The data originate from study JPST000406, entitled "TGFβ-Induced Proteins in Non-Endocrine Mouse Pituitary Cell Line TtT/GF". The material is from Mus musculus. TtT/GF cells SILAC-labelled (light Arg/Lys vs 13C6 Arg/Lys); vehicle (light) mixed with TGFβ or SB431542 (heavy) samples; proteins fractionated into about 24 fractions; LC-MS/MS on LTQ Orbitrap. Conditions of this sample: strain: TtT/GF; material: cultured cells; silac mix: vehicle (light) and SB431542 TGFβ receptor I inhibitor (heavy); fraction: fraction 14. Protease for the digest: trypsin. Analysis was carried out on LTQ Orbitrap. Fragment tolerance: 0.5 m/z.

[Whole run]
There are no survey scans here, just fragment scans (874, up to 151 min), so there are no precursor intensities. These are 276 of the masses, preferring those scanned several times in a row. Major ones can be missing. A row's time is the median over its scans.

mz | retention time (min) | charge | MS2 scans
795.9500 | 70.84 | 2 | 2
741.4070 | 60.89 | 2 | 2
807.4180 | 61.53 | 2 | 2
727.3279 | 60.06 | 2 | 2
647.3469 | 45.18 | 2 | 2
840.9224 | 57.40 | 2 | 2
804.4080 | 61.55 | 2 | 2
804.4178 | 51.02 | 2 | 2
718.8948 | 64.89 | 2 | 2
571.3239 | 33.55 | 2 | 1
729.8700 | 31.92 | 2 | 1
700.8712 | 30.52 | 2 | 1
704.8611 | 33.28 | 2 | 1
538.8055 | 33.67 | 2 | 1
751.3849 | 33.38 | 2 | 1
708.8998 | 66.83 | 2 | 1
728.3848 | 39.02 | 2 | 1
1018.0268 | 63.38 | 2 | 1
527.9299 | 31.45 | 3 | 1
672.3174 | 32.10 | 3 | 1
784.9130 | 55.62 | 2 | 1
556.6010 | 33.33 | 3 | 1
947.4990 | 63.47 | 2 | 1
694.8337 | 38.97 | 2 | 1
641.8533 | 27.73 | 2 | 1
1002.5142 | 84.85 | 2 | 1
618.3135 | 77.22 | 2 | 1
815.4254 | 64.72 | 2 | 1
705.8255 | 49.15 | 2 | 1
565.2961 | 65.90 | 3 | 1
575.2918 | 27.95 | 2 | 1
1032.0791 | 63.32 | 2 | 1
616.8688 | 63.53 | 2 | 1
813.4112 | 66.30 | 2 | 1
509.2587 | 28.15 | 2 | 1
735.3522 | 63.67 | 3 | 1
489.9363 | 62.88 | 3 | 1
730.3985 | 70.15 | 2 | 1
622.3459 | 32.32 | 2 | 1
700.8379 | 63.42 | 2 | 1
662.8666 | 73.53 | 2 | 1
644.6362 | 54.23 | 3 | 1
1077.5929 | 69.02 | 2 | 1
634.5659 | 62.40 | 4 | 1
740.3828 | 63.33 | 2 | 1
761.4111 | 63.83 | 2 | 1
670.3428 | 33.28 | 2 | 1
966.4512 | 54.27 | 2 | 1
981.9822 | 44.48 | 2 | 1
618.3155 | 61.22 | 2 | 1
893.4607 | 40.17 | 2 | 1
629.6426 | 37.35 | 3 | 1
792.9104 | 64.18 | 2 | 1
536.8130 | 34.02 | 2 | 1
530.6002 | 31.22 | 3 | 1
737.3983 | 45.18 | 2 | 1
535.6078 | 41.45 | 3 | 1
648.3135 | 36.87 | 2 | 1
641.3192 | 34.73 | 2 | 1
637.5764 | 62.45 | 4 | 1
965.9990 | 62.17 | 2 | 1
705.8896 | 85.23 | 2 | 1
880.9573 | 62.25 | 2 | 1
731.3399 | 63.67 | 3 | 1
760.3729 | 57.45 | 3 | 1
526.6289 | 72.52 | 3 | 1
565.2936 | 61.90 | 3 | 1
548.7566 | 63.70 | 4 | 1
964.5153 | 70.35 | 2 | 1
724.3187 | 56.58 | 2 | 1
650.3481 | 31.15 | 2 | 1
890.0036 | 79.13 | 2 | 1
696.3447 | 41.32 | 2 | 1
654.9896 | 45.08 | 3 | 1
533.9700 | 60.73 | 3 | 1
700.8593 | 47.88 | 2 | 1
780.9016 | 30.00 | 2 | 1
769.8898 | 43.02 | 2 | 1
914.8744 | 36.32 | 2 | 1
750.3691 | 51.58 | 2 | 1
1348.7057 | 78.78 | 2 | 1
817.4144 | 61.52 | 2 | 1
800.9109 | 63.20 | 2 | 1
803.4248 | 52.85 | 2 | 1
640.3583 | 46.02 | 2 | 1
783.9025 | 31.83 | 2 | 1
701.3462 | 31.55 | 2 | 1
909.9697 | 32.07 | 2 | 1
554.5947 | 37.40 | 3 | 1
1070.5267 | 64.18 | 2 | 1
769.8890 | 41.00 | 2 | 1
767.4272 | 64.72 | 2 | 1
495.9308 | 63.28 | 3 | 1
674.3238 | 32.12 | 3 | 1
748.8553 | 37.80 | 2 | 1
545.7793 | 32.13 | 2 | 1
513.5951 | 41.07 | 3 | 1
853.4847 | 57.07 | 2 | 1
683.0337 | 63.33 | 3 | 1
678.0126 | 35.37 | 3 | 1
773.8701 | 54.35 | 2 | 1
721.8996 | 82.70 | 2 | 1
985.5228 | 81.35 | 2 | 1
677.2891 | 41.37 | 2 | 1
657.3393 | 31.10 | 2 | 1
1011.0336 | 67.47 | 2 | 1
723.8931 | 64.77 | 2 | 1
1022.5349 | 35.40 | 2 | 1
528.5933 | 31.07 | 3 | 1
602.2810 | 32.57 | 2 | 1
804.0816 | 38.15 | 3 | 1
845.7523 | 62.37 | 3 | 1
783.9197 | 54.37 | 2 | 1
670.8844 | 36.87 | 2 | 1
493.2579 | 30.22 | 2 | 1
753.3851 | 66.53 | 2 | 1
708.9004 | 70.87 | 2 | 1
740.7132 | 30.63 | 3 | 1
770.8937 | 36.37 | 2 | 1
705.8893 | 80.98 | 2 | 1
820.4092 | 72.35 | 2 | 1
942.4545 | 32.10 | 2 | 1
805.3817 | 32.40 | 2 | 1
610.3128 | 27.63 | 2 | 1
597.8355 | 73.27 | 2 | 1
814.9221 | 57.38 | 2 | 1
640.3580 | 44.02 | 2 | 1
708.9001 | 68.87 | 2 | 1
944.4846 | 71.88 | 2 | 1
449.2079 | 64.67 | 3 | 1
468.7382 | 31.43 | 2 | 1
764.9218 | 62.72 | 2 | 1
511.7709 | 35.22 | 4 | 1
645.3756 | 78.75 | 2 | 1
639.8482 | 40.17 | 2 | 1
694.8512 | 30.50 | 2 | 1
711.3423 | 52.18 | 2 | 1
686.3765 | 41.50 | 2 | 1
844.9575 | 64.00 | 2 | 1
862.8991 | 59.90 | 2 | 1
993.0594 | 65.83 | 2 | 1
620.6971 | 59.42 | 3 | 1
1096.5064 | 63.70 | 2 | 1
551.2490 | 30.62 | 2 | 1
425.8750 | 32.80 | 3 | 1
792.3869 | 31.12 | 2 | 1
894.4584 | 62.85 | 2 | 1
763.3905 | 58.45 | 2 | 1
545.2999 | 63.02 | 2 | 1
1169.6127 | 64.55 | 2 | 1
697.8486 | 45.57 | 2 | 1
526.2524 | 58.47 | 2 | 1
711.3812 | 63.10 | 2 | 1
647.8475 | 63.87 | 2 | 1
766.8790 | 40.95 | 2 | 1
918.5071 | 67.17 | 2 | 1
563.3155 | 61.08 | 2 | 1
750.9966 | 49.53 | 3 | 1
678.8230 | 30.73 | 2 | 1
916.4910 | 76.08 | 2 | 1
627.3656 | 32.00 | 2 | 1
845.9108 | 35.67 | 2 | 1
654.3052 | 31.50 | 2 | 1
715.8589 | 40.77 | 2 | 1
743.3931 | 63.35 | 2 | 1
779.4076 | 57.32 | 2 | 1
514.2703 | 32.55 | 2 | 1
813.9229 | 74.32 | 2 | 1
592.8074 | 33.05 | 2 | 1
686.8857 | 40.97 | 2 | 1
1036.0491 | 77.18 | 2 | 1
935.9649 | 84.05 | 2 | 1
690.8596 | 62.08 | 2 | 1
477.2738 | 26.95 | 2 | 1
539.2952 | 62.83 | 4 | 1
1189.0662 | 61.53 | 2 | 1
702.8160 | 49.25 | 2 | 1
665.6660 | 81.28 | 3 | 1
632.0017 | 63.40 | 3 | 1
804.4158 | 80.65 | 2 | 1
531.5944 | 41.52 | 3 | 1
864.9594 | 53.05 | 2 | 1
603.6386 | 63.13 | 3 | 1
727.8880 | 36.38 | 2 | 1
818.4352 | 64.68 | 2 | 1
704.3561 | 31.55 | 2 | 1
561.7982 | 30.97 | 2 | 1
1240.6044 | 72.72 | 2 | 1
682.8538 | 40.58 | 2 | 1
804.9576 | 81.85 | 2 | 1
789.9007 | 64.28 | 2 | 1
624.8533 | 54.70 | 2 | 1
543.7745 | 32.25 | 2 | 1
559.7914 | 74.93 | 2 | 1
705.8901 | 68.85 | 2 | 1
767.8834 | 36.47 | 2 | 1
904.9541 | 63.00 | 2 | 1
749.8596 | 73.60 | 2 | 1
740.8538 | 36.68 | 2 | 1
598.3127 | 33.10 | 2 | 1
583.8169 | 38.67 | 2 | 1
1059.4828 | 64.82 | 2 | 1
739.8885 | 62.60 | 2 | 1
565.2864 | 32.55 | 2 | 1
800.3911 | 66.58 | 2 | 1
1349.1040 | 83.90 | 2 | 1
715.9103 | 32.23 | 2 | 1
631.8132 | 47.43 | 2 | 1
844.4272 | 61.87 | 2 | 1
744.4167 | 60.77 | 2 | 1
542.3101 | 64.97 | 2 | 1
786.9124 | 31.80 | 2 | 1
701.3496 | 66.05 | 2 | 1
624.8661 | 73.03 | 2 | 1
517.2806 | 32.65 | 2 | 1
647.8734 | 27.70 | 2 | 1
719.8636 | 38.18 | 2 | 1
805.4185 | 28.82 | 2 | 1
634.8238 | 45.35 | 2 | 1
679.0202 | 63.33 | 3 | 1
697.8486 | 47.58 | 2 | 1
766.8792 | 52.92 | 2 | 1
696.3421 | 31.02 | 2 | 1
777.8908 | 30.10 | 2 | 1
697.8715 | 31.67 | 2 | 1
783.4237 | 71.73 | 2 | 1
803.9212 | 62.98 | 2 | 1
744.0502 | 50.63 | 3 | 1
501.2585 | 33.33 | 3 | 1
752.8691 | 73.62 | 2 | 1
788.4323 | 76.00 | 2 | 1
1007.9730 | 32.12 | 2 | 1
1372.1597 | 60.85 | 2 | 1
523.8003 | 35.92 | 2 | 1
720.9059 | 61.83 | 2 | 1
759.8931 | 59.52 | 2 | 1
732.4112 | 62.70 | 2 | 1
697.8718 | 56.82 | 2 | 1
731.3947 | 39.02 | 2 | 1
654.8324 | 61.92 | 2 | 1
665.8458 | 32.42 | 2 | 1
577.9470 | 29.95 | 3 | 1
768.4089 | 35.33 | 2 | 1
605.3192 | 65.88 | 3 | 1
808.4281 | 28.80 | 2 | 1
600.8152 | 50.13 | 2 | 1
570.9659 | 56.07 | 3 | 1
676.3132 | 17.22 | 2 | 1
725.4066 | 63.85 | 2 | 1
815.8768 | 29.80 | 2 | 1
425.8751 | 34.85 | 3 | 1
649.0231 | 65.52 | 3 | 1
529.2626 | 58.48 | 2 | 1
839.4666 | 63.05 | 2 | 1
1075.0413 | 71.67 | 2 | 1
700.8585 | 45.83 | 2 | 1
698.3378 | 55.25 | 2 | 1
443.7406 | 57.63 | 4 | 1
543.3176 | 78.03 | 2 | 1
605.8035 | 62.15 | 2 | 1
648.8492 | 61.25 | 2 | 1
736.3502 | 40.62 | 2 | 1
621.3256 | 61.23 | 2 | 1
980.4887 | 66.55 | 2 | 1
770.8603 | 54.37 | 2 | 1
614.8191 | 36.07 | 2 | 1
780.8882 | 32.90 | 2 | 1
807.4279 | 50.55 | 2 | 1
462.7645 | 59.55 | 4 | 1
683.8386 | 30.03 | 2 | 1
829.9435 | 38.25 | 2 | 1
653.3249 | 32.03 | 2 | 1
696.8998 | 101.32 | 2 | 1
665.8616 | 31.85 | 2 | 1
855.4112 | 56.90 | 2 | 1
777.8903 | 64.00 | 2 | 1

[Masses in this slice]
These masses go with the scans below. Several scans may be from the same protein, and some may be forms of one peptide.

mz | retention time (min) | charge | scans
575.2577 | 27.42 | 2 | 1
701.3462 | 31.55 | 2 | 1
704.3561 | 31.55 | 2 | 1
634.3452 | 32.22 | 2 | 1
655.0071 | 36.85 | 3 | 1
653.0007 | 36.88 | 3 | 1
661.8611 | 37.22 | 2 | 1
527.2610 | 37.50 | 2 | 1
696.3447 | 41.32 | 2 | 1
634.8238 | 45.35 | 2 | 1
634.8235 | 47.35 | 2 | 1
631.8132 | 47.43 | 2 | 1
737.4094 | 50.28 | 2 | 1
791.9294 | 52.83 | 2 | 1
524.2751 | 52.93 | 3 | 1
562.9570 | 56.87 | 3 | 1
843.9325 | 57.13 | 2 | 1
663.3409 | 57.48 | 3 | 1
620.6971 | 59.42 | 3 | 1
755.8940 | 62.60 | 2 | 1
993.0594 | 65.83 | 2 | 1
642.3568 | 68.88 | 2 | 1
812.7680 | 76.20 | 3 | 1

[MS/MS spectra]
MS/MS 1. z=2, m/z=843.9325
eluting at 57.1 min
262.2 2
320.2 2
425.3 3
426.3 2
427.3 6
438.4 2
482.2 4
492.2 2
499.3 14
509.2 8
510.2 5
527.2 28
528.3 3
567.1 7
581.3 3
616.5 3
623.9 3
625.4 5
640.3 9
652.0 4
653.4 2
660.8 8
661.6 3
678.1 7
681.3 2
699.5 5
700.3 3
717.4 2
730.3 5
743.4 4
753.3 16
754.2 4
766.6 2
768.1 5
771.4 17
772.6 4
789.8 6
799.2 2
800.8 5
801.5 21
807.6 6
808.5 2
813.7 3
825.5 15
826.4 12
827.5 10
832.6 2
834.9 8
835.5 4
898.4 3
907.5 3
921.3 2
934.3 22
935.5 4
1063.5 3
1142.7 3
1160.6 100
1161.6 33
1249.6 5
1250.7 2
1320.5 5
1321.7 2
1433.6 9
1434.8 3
Labelled peaks:
438.4,y4
934.3,y10
1063.5,y11 +E
1160.6,y12 +P
743.4,y15 2+ +MGH
527.2,b5
753.3,b7 +PE
921.3,b9 +PA
1249.6,b13
1320.5,b14 +A
1433.6,b15 +L
492.2,y5-NH3
1142.7,y12-H2O
640.3,y13-H2O 2+
499.3,a5
509.2,b5-H2O or y5
834.9,precursor-H2O 2+
528.3,b5 13C
754.2,b7 13C
935.5,y10 13C
1161.6,y12 13C
1250.7,b13 13C
1321.7,b14 13C
1434.8,b15 13C
Assignment: SNMGHPEPASGLAALTK(+6) (prob. 99%)

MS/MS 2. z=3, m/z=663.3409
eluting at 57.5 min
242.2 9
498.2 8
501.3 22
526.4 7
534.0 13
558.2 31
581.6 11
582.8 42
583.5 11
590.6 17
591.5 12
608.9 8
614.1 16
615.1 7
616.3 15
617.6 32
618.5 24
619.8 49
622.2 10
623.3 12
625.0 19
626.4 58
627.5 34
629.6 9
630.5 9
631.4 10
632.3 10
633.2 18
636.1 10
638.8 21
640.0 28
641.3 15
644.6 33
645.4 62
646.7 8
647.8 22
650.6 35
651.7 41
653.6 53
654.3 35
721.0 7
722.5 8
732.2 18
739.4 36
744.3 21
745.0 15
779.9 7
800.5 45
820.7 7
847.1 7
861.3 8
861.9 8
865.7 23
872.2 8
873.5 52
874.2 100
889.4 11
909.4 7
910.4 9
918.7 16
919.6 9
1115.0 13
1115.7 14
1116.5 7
Labelled peaks:
501.3,y4
616.3,y5 +D
889.4,y7 +C(cam)L
1115.7,y9 +PE
558.2,y9 2+
732.2,y12 2+ +NVK(+6)
800.5,y13 2+ +H
874.2,y14 2+ +F
242.2,b2 +LQ
526.4,b4 +FH
739.4,b6 +NV
873.5,b7 +K(+6)
744.3,b12 2+
779.9,b13 2+ +A
861.3,b14 2+ +Y
918.7,b15 2+ +N
623.3,b5-NH3
909.4,b15-H2O 2+
498.2,a4
1116.5,y9 13C
Assignment: LQFHNVK(+6)PEC(cam)LDAYNK(+6) (prob. 99%)

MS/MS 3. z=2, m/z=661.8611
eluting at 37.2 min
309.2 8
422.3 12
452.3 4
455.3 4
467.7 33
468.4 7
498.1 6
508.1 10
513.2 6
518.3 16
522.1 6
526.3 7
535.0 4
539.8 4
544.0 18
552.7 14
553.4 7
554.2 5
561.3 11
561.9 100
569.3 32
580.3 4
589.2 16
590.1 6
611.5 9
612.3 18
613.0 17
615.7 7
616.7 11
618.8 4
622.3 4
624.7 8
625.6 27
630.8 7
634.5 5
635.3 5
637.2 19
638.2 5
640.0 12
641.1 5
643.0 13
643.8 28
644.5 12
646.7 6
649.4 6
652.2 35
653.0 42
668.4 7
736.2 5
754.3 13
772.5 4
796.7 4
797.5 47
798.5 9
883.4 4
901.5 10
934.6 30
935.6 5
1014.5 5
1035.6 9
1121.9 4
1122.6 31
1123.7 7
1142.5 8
Labelled peaks:
309.2,y2 +QR(+6)
422.3,y3 +L
569.3,y4 +F
668.4,y5 +V
797.5,y6 +E
934.6,y7 +H
467.7,y7 2+
1035.6,y8 +T
518.3,y8 2+
1122.6,y9 +S
561.9,y9 2+
611.5,y10 2+ +V
526.3,b5
754.3,b7 +EV
901.5,b8 +F
1014.5,b9 +L
1142.5,b10 +Q
883.4,b8-H2O
653.0,precursor-H2O 2+
798.5,y6 13C
935.6,y7 13C
1123.7,y9 13C
Assignment: TVSTHEVFLQR(+6) (prob. 99%)

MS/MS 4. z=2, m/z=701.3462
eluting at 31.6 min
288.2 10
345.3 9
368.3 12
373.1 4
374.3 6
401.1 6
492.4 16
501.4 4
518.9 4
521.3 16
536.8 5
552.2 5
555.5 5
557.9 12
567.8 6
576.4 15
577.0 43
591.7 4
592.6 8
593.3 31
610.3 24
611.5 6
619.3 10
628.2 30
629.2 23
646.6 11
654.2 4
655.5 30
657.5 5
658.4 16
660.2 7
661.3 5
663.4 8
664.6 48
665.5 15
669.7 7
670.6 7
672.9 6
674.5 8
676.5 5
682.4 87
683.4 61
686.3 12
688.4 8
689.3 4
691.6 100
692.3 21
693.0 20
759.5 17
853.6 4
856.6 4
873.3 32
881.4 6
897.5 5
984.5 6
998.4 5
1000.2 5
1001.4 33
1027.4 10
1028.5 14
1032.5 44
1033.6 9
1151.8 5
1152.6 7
Labelled peaks:
374.3,y3 +QAR
521.3,y4 +F
658.4,y5 +H
759.5,y6 +T
873.3,y7 +N
1001.4,y8 +Q
557.9,y9 2+ +I
593.3,y10 2+ +A
288.2,b3 +SEA
401.1,b4 +I
881.4,b8
1028.5,b9 +F
984.5,y8-NH3
492.4,y8-H2O 2+
692.3,precursor-H2O 2+
Assignment: SEAIQNTHFQAR (prob. 99%)

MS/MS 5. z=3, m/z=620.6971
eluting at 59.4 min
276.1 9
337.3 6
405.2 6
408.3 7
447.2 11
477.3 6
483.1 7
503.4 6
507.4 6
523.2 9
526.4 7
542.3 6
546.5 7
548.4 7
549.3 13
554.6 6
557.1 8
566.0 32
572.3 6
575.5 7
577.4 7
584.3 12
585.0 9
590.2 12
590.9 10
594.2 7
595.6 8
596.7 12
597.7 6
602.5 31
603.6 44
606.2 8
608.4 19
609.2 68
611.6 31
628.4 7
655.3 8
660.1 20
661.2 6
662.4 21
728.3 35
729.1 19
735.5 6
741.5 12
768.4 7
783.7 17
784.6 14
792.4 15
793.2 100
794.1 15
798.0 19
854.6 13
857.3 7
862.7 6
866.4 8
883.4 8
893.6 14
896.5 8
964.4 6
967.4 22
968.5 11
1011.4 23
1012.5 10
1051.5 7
Labelled peaks:
337.3,y3 +AIK(+6)
662.4,y6 +PVE
893.6,y8 +PK(+6)
447.2,y8 2+
483.1,y9 2+ +A
603.6,y11 2+ +IQ
660.1,y12 2+ +I
728.3,y13 2+ +H
793.2,y14 2+ +E
857.3,y15 2+ +Q
276.1,b2 +FQ
405.2,b3 +E
542.3,b4 +H
655.3,b5 +I
768.4,b6 +I
896.5,b7 +Q
967.4,b8 +A
798.0,b14 2+
854.6,b15 2+ +I
548.4,y5-NH3
590.9,b10-H2O 2+
968.5,b8 13C
Assignment: FQEHIIQAPK(+6)PVEAIK(+6) (prob. 99%)

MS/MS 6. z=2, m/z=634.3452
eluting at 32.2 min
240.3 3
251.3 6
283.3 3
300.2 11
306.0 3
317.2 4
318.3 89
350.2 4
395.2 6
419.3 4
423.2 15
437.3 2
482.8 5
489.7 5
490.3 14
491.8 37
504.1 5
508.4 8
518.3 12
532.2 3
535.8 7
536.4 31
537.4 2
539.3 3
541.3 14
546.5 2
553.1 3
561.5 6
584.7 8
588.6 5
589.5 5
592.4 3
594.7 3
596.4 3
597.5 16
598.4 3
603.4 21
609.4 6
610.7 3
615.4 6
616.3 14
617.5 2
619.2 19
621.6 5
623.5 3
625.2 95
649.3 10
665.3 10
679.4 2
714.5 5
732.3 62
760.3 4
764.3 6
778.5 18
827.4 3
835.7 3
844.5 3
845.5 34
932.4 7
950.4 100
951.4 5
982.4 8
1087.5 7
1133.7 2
Labelled peaks:
318.3,y2 +HR(+6)
490.3,y4 +GD
619.2,y5 +E
732.3,y6 +I
845.5,y7 +I
982.4,y8 +H
491.8,y8 2+
541.3,y9 2+ +V
584.7,y10 2+ +S
423.2,b4
536.4,b5 +I
649.3,b6 +I
778.5,b7 +E
950.4,b9 +GD
1087.5,b10 +H
300.2,y2-H2O
827.4,y7-H2O
518.3,b5-H2O
760.3,b7-H2O
932.4,b9-H2O
395.2,a4
508.4,a5
625.2,precursor-H2O 2+
537.4,b5 13C
951.4,b9 13C
Assignment: VSVHIIEGDHR(+6) (prob. 99%)

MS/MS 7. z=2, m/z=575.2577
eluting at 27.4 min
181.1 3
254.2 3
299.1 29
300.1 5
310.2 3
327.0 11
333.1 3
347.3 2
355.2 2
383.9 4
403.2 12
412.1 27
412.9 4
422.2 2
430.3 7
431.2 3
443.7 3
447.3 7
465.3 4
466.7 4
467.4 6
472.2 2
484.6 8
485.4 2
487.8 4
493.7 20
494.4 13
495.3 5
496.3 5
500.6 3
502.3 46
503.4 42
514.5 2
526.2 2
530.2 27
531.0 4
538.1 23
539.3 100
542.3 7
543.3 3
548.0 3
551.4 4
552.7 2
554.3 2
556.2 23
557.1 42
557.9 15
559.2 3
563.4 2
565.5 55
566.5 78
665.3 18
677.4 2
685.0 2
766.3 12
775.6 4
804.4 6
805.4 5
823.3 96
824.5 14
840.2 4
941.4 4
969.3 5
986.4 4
Labelled peaks:
181.1,y1 +R(+6)
310.2,y2 +E
447.3,y3 +H
665.3,y5 +SM
333.1,y5 2+
766.3,y6 +T
823.3,y7 +G
412.1,y7 2+
986.4,y8 +Y
493.7,y8 2+
327.0,b2 +YY
840.2,b7
969.3,b8 +E
403.2,y7-H2O 2+
554.3,b5-H2O
299.1,a2
566.5,precursor-H2O 2+
824.5,y7 13C
Assignment: YYGTSMHER(+6) (prob. 99%)

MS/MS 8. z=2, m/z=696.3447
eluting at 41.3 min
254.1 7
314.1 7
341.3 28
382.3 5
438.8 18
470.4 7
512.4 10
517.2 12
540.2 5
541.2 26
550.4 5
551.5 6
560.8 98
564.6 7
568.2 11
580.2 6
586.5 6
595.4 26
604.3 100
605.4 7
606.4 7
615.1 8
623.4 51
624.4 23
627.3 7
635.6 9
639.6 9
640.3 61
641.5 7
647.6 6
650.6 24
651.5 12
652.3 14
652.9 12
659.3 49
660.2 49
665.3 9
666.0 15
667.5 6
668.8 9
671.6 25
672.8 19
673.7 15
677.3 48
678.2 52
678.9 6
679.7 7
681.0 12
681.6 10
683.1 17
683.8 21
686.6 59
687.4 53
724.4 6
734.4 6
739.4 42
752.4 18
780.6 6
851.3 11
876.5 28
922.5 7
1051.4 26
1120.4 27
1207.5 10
Labelled peaks:
470.4,y3 +EC(cam)R(+6)
541.2,y4 +A
640.3,y5 +V
739.4,y6 +V
876.5,y7 +H
438.8,y7 2+
512.4,y8 2+ +F
560.8,y9 2+ +P
1207.5,y10 +S
604.3,y10 2+
652.9,y11 2+ +P
752.4,b7
851.3,b8 +V
922.5,b9 +A
1051.4,b10 +E
606.4,b11 2+ +C(cam)
595.4,y10-H2O 2+
254.1,b3-H2O
734.4,b7-H2O
724.4,a7
341.3,y2 or a4
Assignment: SPSPFHVVAEC(cam)R(+6) (prob. 99%)

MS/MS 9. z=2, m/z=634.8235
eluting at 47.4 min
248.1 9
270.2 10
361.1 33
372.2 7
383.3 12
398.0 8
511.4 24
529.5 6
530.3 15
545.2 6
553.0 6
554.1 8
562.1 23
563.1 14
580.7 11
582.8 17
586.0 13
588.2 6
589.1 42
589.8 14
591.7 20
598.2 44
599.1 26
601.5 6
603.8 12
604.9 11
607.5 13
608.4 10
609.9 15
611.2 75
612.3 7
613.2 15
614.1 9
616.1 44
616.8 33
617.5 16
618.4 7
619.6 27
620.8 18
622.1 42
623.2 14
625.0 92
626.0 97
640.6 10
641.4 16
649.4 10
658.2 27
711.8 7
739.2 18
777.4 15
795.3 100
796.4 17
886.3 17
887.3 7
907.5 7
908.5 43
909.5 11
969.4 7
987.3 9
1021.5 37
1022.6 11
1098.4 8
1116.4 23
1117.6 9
Labelled peaks:
530.3,y4
658.2,y5 +Q
795.3,y6 +H
398.0,y6 2+
908.5,y7 +L
1021.5,y8 +L
511.4,y8 2+
248.1,b2 +SC(cam)
361.1,b3 +L
611.2,b5 +LH
739.2,b6 +Q
886.3,b7 +F
987.3,b8 +T
1116.4,b9 +E
969.4,b8-H2O
1098.4,b9-H2O
626.0,precursor-H2O 2+
612.3,b5 13C
796.4,y6 13C
887.3,b7 13C
909.5,y7 13C
1022.6,y8 13C
Assignment: SC(cam)LLHQFTEK(+6) (prob. 99%)

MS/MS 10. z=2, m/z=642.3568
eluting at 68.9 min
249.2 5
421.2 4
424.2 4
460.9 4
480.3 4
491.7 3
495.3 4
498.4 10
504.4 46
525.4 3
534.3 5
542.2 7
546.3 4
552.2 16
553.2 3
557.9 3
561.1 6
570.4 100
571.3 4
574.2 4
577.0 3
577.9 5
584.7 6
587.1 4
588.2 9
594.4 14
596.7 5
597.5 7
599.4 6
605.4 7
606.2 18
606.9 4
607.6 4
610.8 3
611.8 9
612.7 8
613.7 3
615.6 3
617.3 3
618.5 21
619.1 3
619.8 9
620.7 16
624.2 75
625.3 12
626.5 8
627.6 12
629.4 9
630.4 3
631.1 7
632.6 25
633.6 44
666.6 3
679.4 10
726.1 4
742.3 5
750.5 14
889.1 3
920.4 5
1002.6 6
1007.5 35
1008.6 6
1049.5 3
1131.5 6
Labelled peaks:
542.2,y4
679.4,y5 +H
750.5,y6 +A
920.4,y8 +GI
1007.5,y9 +S
504.4,y9 2+
421.2,b4
534.3,b5 +I
605.4,b6 +A
742.3,b7 +H
1002.6,b9 +FL
1131.5,b10 +E
587.1,b6-H2O
249.2,a2
633.6,precursor-H2O 2+
1008.6,y9 13C
Assignment: YLSGIAHFLEK(+6) (prob. 99%)

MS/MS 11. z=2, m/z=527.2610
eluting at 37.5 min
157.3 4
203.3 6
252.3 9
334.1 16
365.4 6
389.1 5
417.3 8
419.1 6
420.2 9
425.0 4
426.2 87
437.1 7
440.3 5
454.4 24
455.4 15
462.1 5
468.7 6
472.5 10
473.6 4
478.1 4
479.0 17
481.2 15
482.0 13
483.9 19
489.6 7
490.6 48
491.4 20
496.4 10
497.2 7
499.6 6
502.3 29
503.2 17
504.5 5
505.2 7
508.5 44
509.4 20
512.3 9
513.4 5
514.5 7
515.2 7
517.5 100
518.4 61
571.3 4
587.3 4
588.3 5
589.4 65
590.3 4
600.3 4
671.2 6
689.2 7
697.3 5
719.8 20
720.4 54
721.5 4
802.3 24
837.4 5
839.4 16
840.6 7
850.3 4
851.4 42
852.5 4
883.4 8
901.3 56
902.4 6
Labelled peaks:
252.3,y2 +VK(+6)
502.3,y4 +HL
589.4,y5 +S
720.4,y6 +M
851.4,y7 +M
426.2,y7 2+
483.9,y8 2+ +D
334.1,b3 +SDM
689.2,b6 +MSH
802.3,b7 +L
901.3,b8 +V
571.3,y5-H2O
671.2,b6-H2O
883.4,b8-H2O
437.1,a4
590.3,y5 13C
721.5,y6 13C
852.5,y7 13C
902.4,b8 13C
Assignment: SDMMSHLVK(+6) (prob. 99%)

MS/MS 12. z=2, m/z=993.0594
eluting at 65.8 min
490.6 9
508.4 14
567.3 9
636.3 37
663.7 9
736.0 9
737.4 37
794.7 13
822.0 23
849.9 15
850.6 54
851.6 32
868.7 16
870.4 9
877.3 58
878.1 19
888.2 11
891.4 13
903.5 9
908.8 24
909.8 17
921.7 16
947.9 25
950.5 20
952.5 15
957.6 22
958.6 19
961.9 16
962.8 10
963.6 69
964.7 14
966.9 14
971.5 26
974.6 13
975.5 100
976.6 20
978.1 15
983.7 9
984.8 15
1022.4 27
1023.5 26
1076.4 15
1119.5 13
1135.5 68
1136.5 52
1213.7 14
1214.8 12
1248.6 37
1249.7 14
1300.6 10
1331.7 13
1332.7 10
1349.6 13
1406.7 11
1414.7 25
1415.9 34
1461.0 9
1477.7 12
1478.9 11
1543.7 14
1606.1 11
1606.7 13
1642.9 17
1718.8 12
Labelled peaks:
508.4,y5
636.3,y7 +GA
737.4,y8 +T
850.6,y9 +L
963.6,y10 +I
1213.7,y12 +HL
1300.6,y13 +S
1414.7,y14 +N
1543.7,y15 +E
1642.9,y16 +V
822.0,y16 2+
1022.4,b9
1135.5,b10 +I
1248.6,b11 +L
1349.6,b12 +T
1406.7,b13 +G
1477.7,b14 +A
1718.8,b17 +GAL
891.4,b8-H2O
1331.7,b12-H2O
851.6,y9 13C
964.7,y10 13C
1136.5,b10 13C
1214.8,y12 13C
1249.7,b11 13C
Assignment: TIQVENSHLILTGAGALNK(+6) (prob. 99%)

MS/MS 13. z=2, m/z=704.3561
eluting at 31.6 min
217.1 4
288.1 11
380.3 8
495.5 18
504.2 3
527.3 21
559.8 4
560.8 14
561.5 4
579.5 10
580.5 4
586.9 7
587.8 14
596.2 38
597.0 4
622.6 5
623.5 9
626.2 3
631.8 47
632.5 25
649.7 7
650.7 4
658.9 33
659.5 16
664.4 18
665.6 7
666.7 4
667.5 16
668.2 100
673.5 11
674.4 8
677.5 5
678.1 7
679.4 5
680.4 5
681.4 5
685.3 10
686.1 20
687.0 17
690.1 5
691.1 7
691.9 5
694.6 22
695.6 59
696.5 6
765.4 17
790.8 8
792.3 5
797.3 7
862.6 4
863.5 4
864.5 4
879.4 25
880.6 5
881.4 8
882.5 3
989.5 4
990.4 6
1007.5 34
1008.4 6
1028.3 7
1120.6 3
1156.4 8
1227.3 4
Compared with scan 4, this peptide measures about 6.02 Da heavier. The peaks in common include scan 4's b3 and b8. Moved by the same mass: that scan's y3 to 380.3, y4 to 527.3, y5 to 664.4, y6 to 765.4, y7 to 879.4.
Labelled peaks:
380.3,y3 +QAR(+6)
527.3,y4 +F
664.4,y5 +H
765.4,y6 +T
879.4,y7 +N
1007.5,y8 +Q
504.2,y8 2+
1120.6,y9 +I
560.8,y9 2+
596.2,y10 2+ +A
217.1,b2 +SE
288.1,b3 +A
881.4,b8
1156.4,b10 +FQ
989.5,y8-H2O
495.5,y8-H2O 2+
863.5,b8-H2O
695.6,precursor-H2O 2+
882.5,b8 13C
1008.4,y8 13C
Assignment: SEAIQNTHFQAR(+6) (prob. 99%)

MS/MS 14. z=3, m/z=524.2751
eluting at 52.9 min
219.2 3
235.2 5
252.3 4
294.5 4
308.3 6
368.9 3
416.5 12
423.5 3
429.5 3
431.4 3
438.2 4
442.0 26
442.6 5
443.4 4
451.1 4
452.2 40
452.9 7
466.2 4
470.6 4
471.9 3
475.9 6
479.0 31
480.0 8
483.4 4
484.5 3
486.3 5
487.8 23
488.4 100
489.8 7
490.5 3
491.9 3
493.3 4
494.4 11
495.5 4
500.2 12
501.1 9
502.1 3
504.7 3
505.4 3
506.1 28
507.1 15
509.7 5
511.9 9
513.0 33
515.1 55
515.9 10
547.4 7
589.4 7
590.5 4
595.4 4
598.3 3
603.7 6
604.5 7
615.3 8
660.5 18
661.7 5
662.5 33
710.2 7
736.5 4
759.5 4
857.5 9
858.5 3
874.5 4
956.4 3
Labelled peaks:
466.2,y3 +YKR
710.2,y5 +DE
857.5,y6 +F
956.4,y7 +V
479.0,y7 2+
547.4,y8 2+ +H
603.7,y9 2+ +L
660.5,y10 2+ +L
615.3,b5
488.4,b8 2+ +VFD
858.5,y6 13C
Assignment: NHLLHVFDEYKR (prob. 99%)

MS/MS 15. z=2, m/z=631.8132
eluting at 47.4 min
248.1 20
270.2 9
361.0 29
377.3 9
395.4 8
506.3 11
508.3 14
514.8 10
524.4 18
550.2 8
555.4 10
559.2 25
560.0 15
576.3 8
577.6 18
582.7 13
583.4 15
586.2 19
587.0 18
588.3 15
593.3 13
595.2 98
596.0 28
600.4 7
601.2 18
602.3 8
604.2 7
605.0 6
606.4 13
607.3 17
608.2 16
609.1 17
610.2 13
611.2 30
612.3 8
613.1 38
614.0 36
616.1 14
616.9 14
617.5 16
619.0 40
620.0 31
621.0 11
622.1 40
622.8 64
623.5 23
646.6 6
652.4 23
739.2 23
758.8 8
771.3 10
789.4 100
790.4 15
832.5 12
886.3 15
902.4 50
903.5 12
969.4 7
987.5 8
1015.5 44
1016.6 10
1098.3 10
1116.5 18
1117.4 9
Compared with scan 9, the neutral mass is about 6.02 Da lighter. Recurring here: scan 9's b2, b3, b5, b6, b7, b8 and b9. Moved by the same mass, divided by the ion's charge: that scan's y4 to 524.4, y5 to 652.4, y6 to 789.4, y6 2+ to 395.4, y7 to 902.4.
Labelled peaks:
377.3,y3 +TEK
524.4,y4 +F
652.4,y5 +Q
789.4,y6 +H
395.4,y6 2+
902.4,y7 +L
1015.5,y8 +L
508.3,y8 2+
588.3,y9 2+ +C(cam)
248.1,b2 +SC(cam)
361.0,b3 +L
611.2,b5 +LH
739.2,b6 +Q
886.3,b7 +F
987.5,b8 +T
1116.5,b9 +E
506.3,y4-H2O
593.3,b5-H2O
969.4,b8-H2O
622.8,precursor-H2O 2+
612.3,b5 13C
790.4,y6 13C
903.5,y7 13C
1016.6,y8 13C
1117.4,b9 13C
Assignment: SC(cam)LLHQFTEK (prob. 99%)

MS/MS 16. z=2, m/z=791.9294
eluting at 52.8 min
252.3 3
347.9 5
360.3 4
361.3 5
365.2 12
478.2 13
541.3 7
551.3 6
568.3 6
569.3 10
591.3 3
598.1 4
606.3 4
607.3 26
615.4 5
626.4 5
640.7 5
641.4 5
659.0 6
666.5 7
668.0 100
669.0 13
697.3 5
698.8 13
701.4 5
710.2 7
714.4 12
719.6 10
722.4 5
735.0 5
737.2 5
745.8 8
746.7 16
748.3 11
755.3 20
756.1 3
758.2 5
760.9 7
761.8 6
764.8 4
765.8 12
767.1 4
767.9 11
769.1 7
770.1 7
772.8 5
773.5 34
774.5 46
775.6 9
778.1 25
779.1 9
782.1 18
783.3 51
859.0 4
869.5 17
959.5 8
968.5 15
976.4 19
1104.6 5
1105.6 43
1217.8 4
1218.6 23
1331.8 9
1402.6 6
Against scan 14, this peptide measures about 12.04 Da heavier. The peaks in common include scan 14's b5. Shifted by that mass, divided by the ion's charge: that scan's y5 to 722.4, y6 to 869.5, y7 to 968.5, y10 2+ to 666.5.
Labelled peaks:
607.3,y4
722.4,y5 +D
869.5,y6 +F
968.5,y7 +V
1105.6,y8 +H
1218.6,y9 +L
1331.8,y10 +L
666.5,y10 2+
735.0,y11 2+ +H
365.2,b3 +NHL
615.4,b5 +LH
714.4,b6 +V
976.4,b8 +FD
697.3,b6-NH3
959.5,b8-NH3
478.2,b4 or y3
783.3,precursor-H2O 2+
Assignment: NHLLHVFDEYK(+6)R(+6) (prob. 99%)

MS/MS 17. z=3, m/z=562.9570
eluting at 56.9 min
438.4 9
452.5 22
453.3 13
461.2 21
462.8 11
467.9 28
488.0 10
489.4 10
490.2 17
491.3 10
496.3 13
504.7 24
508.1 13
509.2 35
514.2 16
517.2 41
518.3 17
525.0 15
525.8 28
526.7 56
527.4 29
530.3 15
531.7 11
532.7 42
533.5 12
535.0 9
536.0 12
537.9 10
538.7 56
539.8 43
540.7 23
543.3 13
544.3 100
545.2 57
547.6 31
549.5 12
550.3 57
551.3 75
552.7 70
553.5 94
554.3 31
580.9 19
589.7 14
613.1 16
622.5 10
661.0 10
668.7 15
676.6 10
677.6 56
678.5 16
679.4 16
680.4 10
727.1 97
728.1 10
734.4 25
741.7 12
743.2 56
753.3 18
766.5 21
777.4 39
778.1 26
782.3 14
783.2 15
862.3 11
Same neutral mass as scan 1, at another charge and at about the same time. Shared peaks include that scan's b7, y4 and y15 2+.
Labelled peaks:
438.4,y4
509.2,y5 +A
622.5,y6 +L
679.4,y7 +G
766.5,y8 +S
467.9,y10 2+ +PA
532.7,y11 2+ +E
743.2,y15 2+
753.3,b7
461.2,b9 2+ +PA
504.7,b10 2+ +S
661.0,b14 2+
580.9,y12 2+ or b12-H2O 2+
Assignment: SNMGHPEPASGLAALTK(+6) (prob. 99%)

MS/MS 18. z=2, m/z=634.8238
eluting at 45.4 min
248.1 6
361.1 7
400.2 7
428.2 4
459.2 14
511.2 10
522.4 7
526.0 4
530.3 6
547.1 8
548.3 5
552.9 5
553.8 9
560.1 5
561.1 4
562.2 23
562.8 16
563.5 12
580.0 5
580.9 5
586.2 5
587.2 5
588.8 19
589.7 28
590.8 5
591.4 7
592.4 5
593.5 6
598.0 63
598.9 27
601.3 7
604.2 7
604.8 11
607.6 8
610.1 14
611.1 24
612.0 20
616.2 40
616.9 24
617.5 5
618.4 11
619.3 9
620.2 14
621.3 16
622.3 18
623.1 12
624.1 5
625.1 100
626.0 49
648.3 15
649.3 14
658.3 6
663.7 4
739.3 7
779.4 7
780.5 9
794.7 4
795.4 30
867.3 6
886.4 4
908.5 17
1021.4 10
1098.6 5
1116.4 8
The same precursor as scan 9, but 2 min earlier. Shared peaks include that scan's b7, b9, y4, y5, y6, y7, y8 and y8 2+.
Labelled peaks:
530.3,y4
658.3,y5 +Q
795.4,y6 +H
908.5,y7 +L
1021.4,y8 +L
511.2,y8 2+
591.4,y9 2+ +C(cam)
248.1,b2 +SC(cam)
361.1,b3 +L
739.3,b6 +LHQ
886.4,b7 +F
1116.4,b9 +TE
1098.6,b9-H2O
Assignment: SC(cam)LLHQFTEK(+6) (prob. 99%)

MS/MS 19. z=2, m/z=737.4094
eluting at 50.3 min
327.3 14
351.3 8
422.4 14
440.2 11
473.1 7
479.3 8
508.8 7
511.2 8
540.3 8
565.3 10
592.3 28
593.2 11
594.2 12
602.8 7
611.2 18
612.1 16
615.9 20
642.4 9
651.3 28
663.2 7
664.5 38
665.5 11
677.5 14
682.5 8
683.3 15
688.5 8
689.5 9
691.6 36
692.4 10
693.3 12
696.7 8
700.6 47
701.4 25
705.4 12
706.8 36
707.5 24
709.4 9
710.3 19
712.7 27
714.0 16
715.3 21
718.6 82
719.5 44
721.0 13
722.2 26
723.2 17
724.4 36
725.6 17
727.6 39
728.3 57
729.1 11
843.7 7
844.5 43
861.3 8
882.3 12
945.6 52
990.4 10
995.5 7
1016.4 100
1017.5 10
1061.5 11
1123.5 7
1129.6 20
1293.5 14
Labelled peaks:
351.3,y3 +AVR(+6)
479.3,y4 +Q
592.3,y5 +L
707.5,y6 +D
844.5,y7 +H
945.6,y8 +T
473.1,y8 2+
1016.4,y9 +A
508.8,y9 2+
1129.6,y10 +I
565.3,y10 2+
615.9,y11 2+ +T
651.3,y12 2+ +A
882.3,b9
995.5,b10 +L
1123.5,b11 +Q
1293.5,b13 +AV
440.2,b5-H2O
511.2,b6-H2O
728.3,precursor-H2O 2+
593.2,y5 13C
1017.5,y9 13C
Assignment: TAATIATHDLQAVR(+6) (prob. 99%)

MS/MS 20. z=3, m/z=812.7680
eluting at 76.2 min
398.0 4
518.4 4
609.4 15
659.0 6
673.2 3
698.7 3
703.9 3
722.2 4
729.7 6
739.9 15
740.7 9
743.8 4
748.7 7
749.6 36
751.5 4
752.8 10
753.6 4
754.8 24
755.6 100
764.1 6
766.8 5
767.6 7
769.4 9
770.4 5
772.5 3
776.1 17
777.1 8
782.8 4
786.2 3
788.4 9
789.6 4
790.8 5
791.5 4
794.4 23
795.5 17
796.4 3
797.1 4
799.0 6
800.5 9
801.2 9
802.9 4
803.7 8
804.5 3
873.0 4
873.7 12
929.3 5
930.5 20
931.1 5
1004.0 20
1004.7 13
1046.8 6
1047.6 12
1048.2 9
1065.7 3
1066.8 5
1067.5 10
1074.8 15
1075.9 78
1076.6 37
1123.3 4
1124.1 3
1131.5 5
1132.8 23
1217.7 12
Labelled peaks:
1217.7,y11
609.4,y11 2+
752.8,y14 2+ +STV
873.7,y17 2+ +GAL
930.5,y18 2+ +N
1004.0,y19 2+ +F
1047.6,y20 2+ +S
1075.9,y21 2+ +G
1132.8,y22 2+ +I
800.5,y15-H2O 2+
749.6,y22-H2O 3+
755.6,y7 or y22 3+
Assignment: TAIGSFNGALSTVPVHEMGTTVIK(+6) (prob. 99%)

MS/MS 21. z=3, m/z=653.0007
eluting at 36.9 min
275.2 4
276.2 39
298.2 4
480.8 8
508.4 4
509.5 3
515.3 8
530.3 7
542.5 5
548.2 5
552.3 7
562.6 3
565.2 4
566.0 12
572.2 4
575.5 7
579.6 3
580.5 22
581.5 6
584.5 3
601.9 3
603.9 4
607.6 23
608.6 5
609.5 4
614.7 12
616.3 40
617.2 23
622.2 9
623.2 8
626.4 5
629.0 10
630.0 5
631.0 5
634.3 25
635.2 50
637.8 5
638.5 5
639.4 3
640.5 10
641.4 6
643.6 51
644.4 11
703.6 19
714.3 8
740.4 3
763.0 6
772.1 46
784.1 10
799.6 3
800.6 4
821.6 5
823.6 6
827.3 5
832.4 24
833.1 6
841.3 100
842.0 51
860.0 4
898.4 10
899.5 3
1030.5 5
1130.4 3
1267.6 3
Labelled peaks:
276.2,y2 +TR
714.3,y6
898.4,y8 +AL
616.3,y11 2+ +PHV
703.6,y13 2+ +SS
772.1,y14 2+ +H
515.3,y14 3+
821.6,y15 2+ +V
614.7,y17 3+ +SL
552.3,b5
480.8,b9 2+
530.3,b10 2+ +V
1130.4,b11 +A
566.0,b11 2+
622.2,b12 2+ +L
784.1,b15 2+ +SHV
841.3,b16 2+ +D
832.4,b16-H2O 2+
607.6,y11-H2O 2+ or y11-NH3 2+
899.5,y8 13C
Assignment: DSLVHSSPHVALSHVDTR (prob. 99%)

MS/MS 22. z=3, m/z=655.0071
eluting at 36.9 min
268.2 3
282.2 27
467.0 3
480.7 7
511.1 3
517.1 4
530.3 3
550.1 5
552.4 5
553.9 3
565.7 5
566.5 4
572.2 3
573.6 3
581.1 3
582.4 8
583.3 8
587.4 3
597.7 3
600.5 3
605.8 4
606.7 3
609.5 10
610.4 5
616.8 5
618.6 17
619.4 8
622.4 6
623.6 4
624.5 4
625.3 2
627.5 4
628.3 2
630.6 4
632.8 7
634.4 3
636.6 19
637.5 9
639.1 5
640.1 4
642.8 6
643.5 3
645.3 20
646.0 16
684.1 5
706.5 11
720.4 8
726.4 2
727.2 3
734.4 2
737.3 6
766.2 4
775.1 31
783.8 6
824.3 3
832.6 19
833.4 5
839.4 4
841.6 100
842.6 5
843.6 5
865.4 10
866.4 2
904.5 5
Relative to scan 21, this peptide measures about 6.02 Da heavier. Shared peaks include that scan's b5 and b16 2+. Shifted by that mass, divided by the ion's charge: that scan's y2 to 282.2, y6 to 720.4, y8 to 904.5, y13 2+ to 706.5, y14 2+ to 775.1.
Labelled peaks:
282.2,y2 +TR(+6)
720.4,y6
904.5,y8 +AL
706.5,y13 2+
775.1,y14 2+ +H
552.4,b5
726.4,b7 +SS
841.6,b16 2+
832.6,b16-H2O 2+
Assignment: DSLVHSSPHVALSHVDTR(+6) (prob. 99%)

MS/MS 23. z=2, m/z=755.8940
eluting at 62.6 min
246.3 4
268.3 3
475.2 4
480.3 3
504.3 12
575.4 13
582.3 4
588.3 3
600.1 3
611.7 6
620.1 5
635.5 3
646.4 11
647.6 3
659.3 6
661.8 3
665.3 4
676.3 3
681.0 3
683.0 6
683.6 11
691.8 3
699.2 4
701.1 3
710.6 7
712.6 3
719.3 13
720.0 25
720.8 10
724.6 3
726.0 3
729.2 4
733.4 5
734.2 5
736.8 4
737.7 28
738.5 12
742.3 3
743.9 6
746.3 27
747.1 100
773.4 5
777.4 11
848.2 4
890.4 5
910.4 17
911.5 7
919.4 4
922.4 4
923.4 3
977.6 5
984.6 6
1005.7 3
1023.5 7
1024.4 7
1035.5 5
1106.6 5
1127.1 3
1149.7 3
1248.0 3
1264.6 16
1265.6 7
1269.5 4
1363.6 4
Labelled peaks:
268.3,y2 +SR(+6)
504.3,y4 +HV
575.4,y5 +A
646.4,y6 +A
777.4,y7 +M
890.4,y8 +L
977.6,y9 +S
1106.6,y10 +E
1269.5,y11 +Y
635.5,y11 2+
919.4,b8-NH3
747.1,precursor-H2O 2+
647.6,y6 13C
Assignment: QLYESLMAAHVSR(+6) (prob. 99%)

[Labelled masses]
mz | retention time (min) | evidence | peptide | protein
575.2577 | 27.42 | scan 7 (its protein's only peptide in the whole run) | YYGTSMHER(+6) | Carnmt1 (rests on one peptide)
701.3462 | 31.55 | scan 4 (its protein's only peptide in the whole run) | SEAIQNTHFQAR | Focad (rests on one peptide)
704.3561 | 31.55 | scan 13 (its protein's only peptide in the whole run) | SEAIQNTHFQAR(+6) | Focad (rests on one peptide)
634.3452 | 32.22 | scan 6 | VSVHIIEGDHR(+6) | Fasn
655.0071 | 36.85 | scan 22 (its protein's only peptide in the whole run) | DSLVHSSPHVALSHVDTR(+6) | Ptgfrn (rests on one peptide)
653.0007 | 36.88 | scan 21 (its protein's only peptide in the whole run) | DSLVHSSPHVALSHVDTR | Ptgfrn (rests on one peptide)
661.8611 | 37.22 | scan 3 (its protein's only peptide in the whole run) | TVSTHEVFLQR(+6) | Snx5 (rests on one peptide)
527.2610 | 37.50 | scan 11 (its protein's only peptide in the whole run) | SDMMSHLVK(+6) | Mcm5 (rests on one peptide)
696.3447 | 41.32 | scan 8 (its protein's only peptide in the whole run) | SPSPFHVVAEC(cam)R(+6) | Dnpep (rests on one peptide)
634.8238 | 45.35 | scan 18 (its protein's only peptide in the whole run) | SC(cam)LLHQFTEK(+6) | Rab14 (rests on one peptide)
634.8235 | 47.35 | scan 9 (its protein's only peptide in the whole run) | SC(cam)LLHQFTEK(+6) | Rab14 (rests on one peptide)
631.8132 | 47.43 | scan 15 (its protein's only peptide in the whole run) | SC(cam)LLHQFTEK | Rab14 (rests on one peptide)
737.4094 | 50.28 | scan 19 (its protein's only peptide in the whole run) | TAATIATHDLQAVR(+6) | Lrrc47 (rests on one peptide)
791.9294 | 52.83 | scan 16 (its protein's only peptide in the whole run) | NHLLHVFDEYK(+6)R(+6) | Anxa4 (rests on one peptide)
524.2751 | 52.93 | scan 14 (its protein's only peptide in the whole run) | NHLLHVFDEYKR | Anxa4 (rests on one peptide)
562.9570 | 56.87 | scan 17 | SNMGHPEPASGLAALTK(+6) | Fasn
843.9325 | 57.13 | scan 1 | SNMGHPEPASGLAALTK(+6) | Fasn
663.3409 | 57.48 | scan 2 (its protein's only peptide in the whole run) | LQFHNVK(+6)PEC(cam)LDAYNK(+6) | Nipsnap2 (rests on one peptide)
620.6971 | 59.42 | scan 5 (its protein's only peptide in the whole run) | FQEHIIQAPK(+6)PVEAIK(+6) | Chordc1 (rests on one peptide)
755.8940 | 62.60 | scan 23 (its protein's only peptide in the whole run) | QLYESLMAAHVSR(+6) | Mix23 (rests on one peptide)
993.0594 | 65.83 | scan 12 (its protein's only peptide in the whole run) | TIQVENSHLILTGAGALNK(+6) | Acaca (rests on one peptide)
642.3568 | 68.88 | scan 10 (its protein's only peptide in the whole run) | YLSGIAHFLEK(+6) | Pmpca (rests on one peptide)
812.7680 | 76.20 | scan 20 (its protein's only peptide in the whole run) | TAIGSFNGALSTVPVHEMGTTVIK(+6) | Acat2 (rests on one peptide)

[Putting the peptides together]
- Scans 1, 6 and 17: 2 peptides of Fatty acid synthase (Fasn, P19096). These scans cover residues 327-343 and 2465-2475 of its 2504 residues.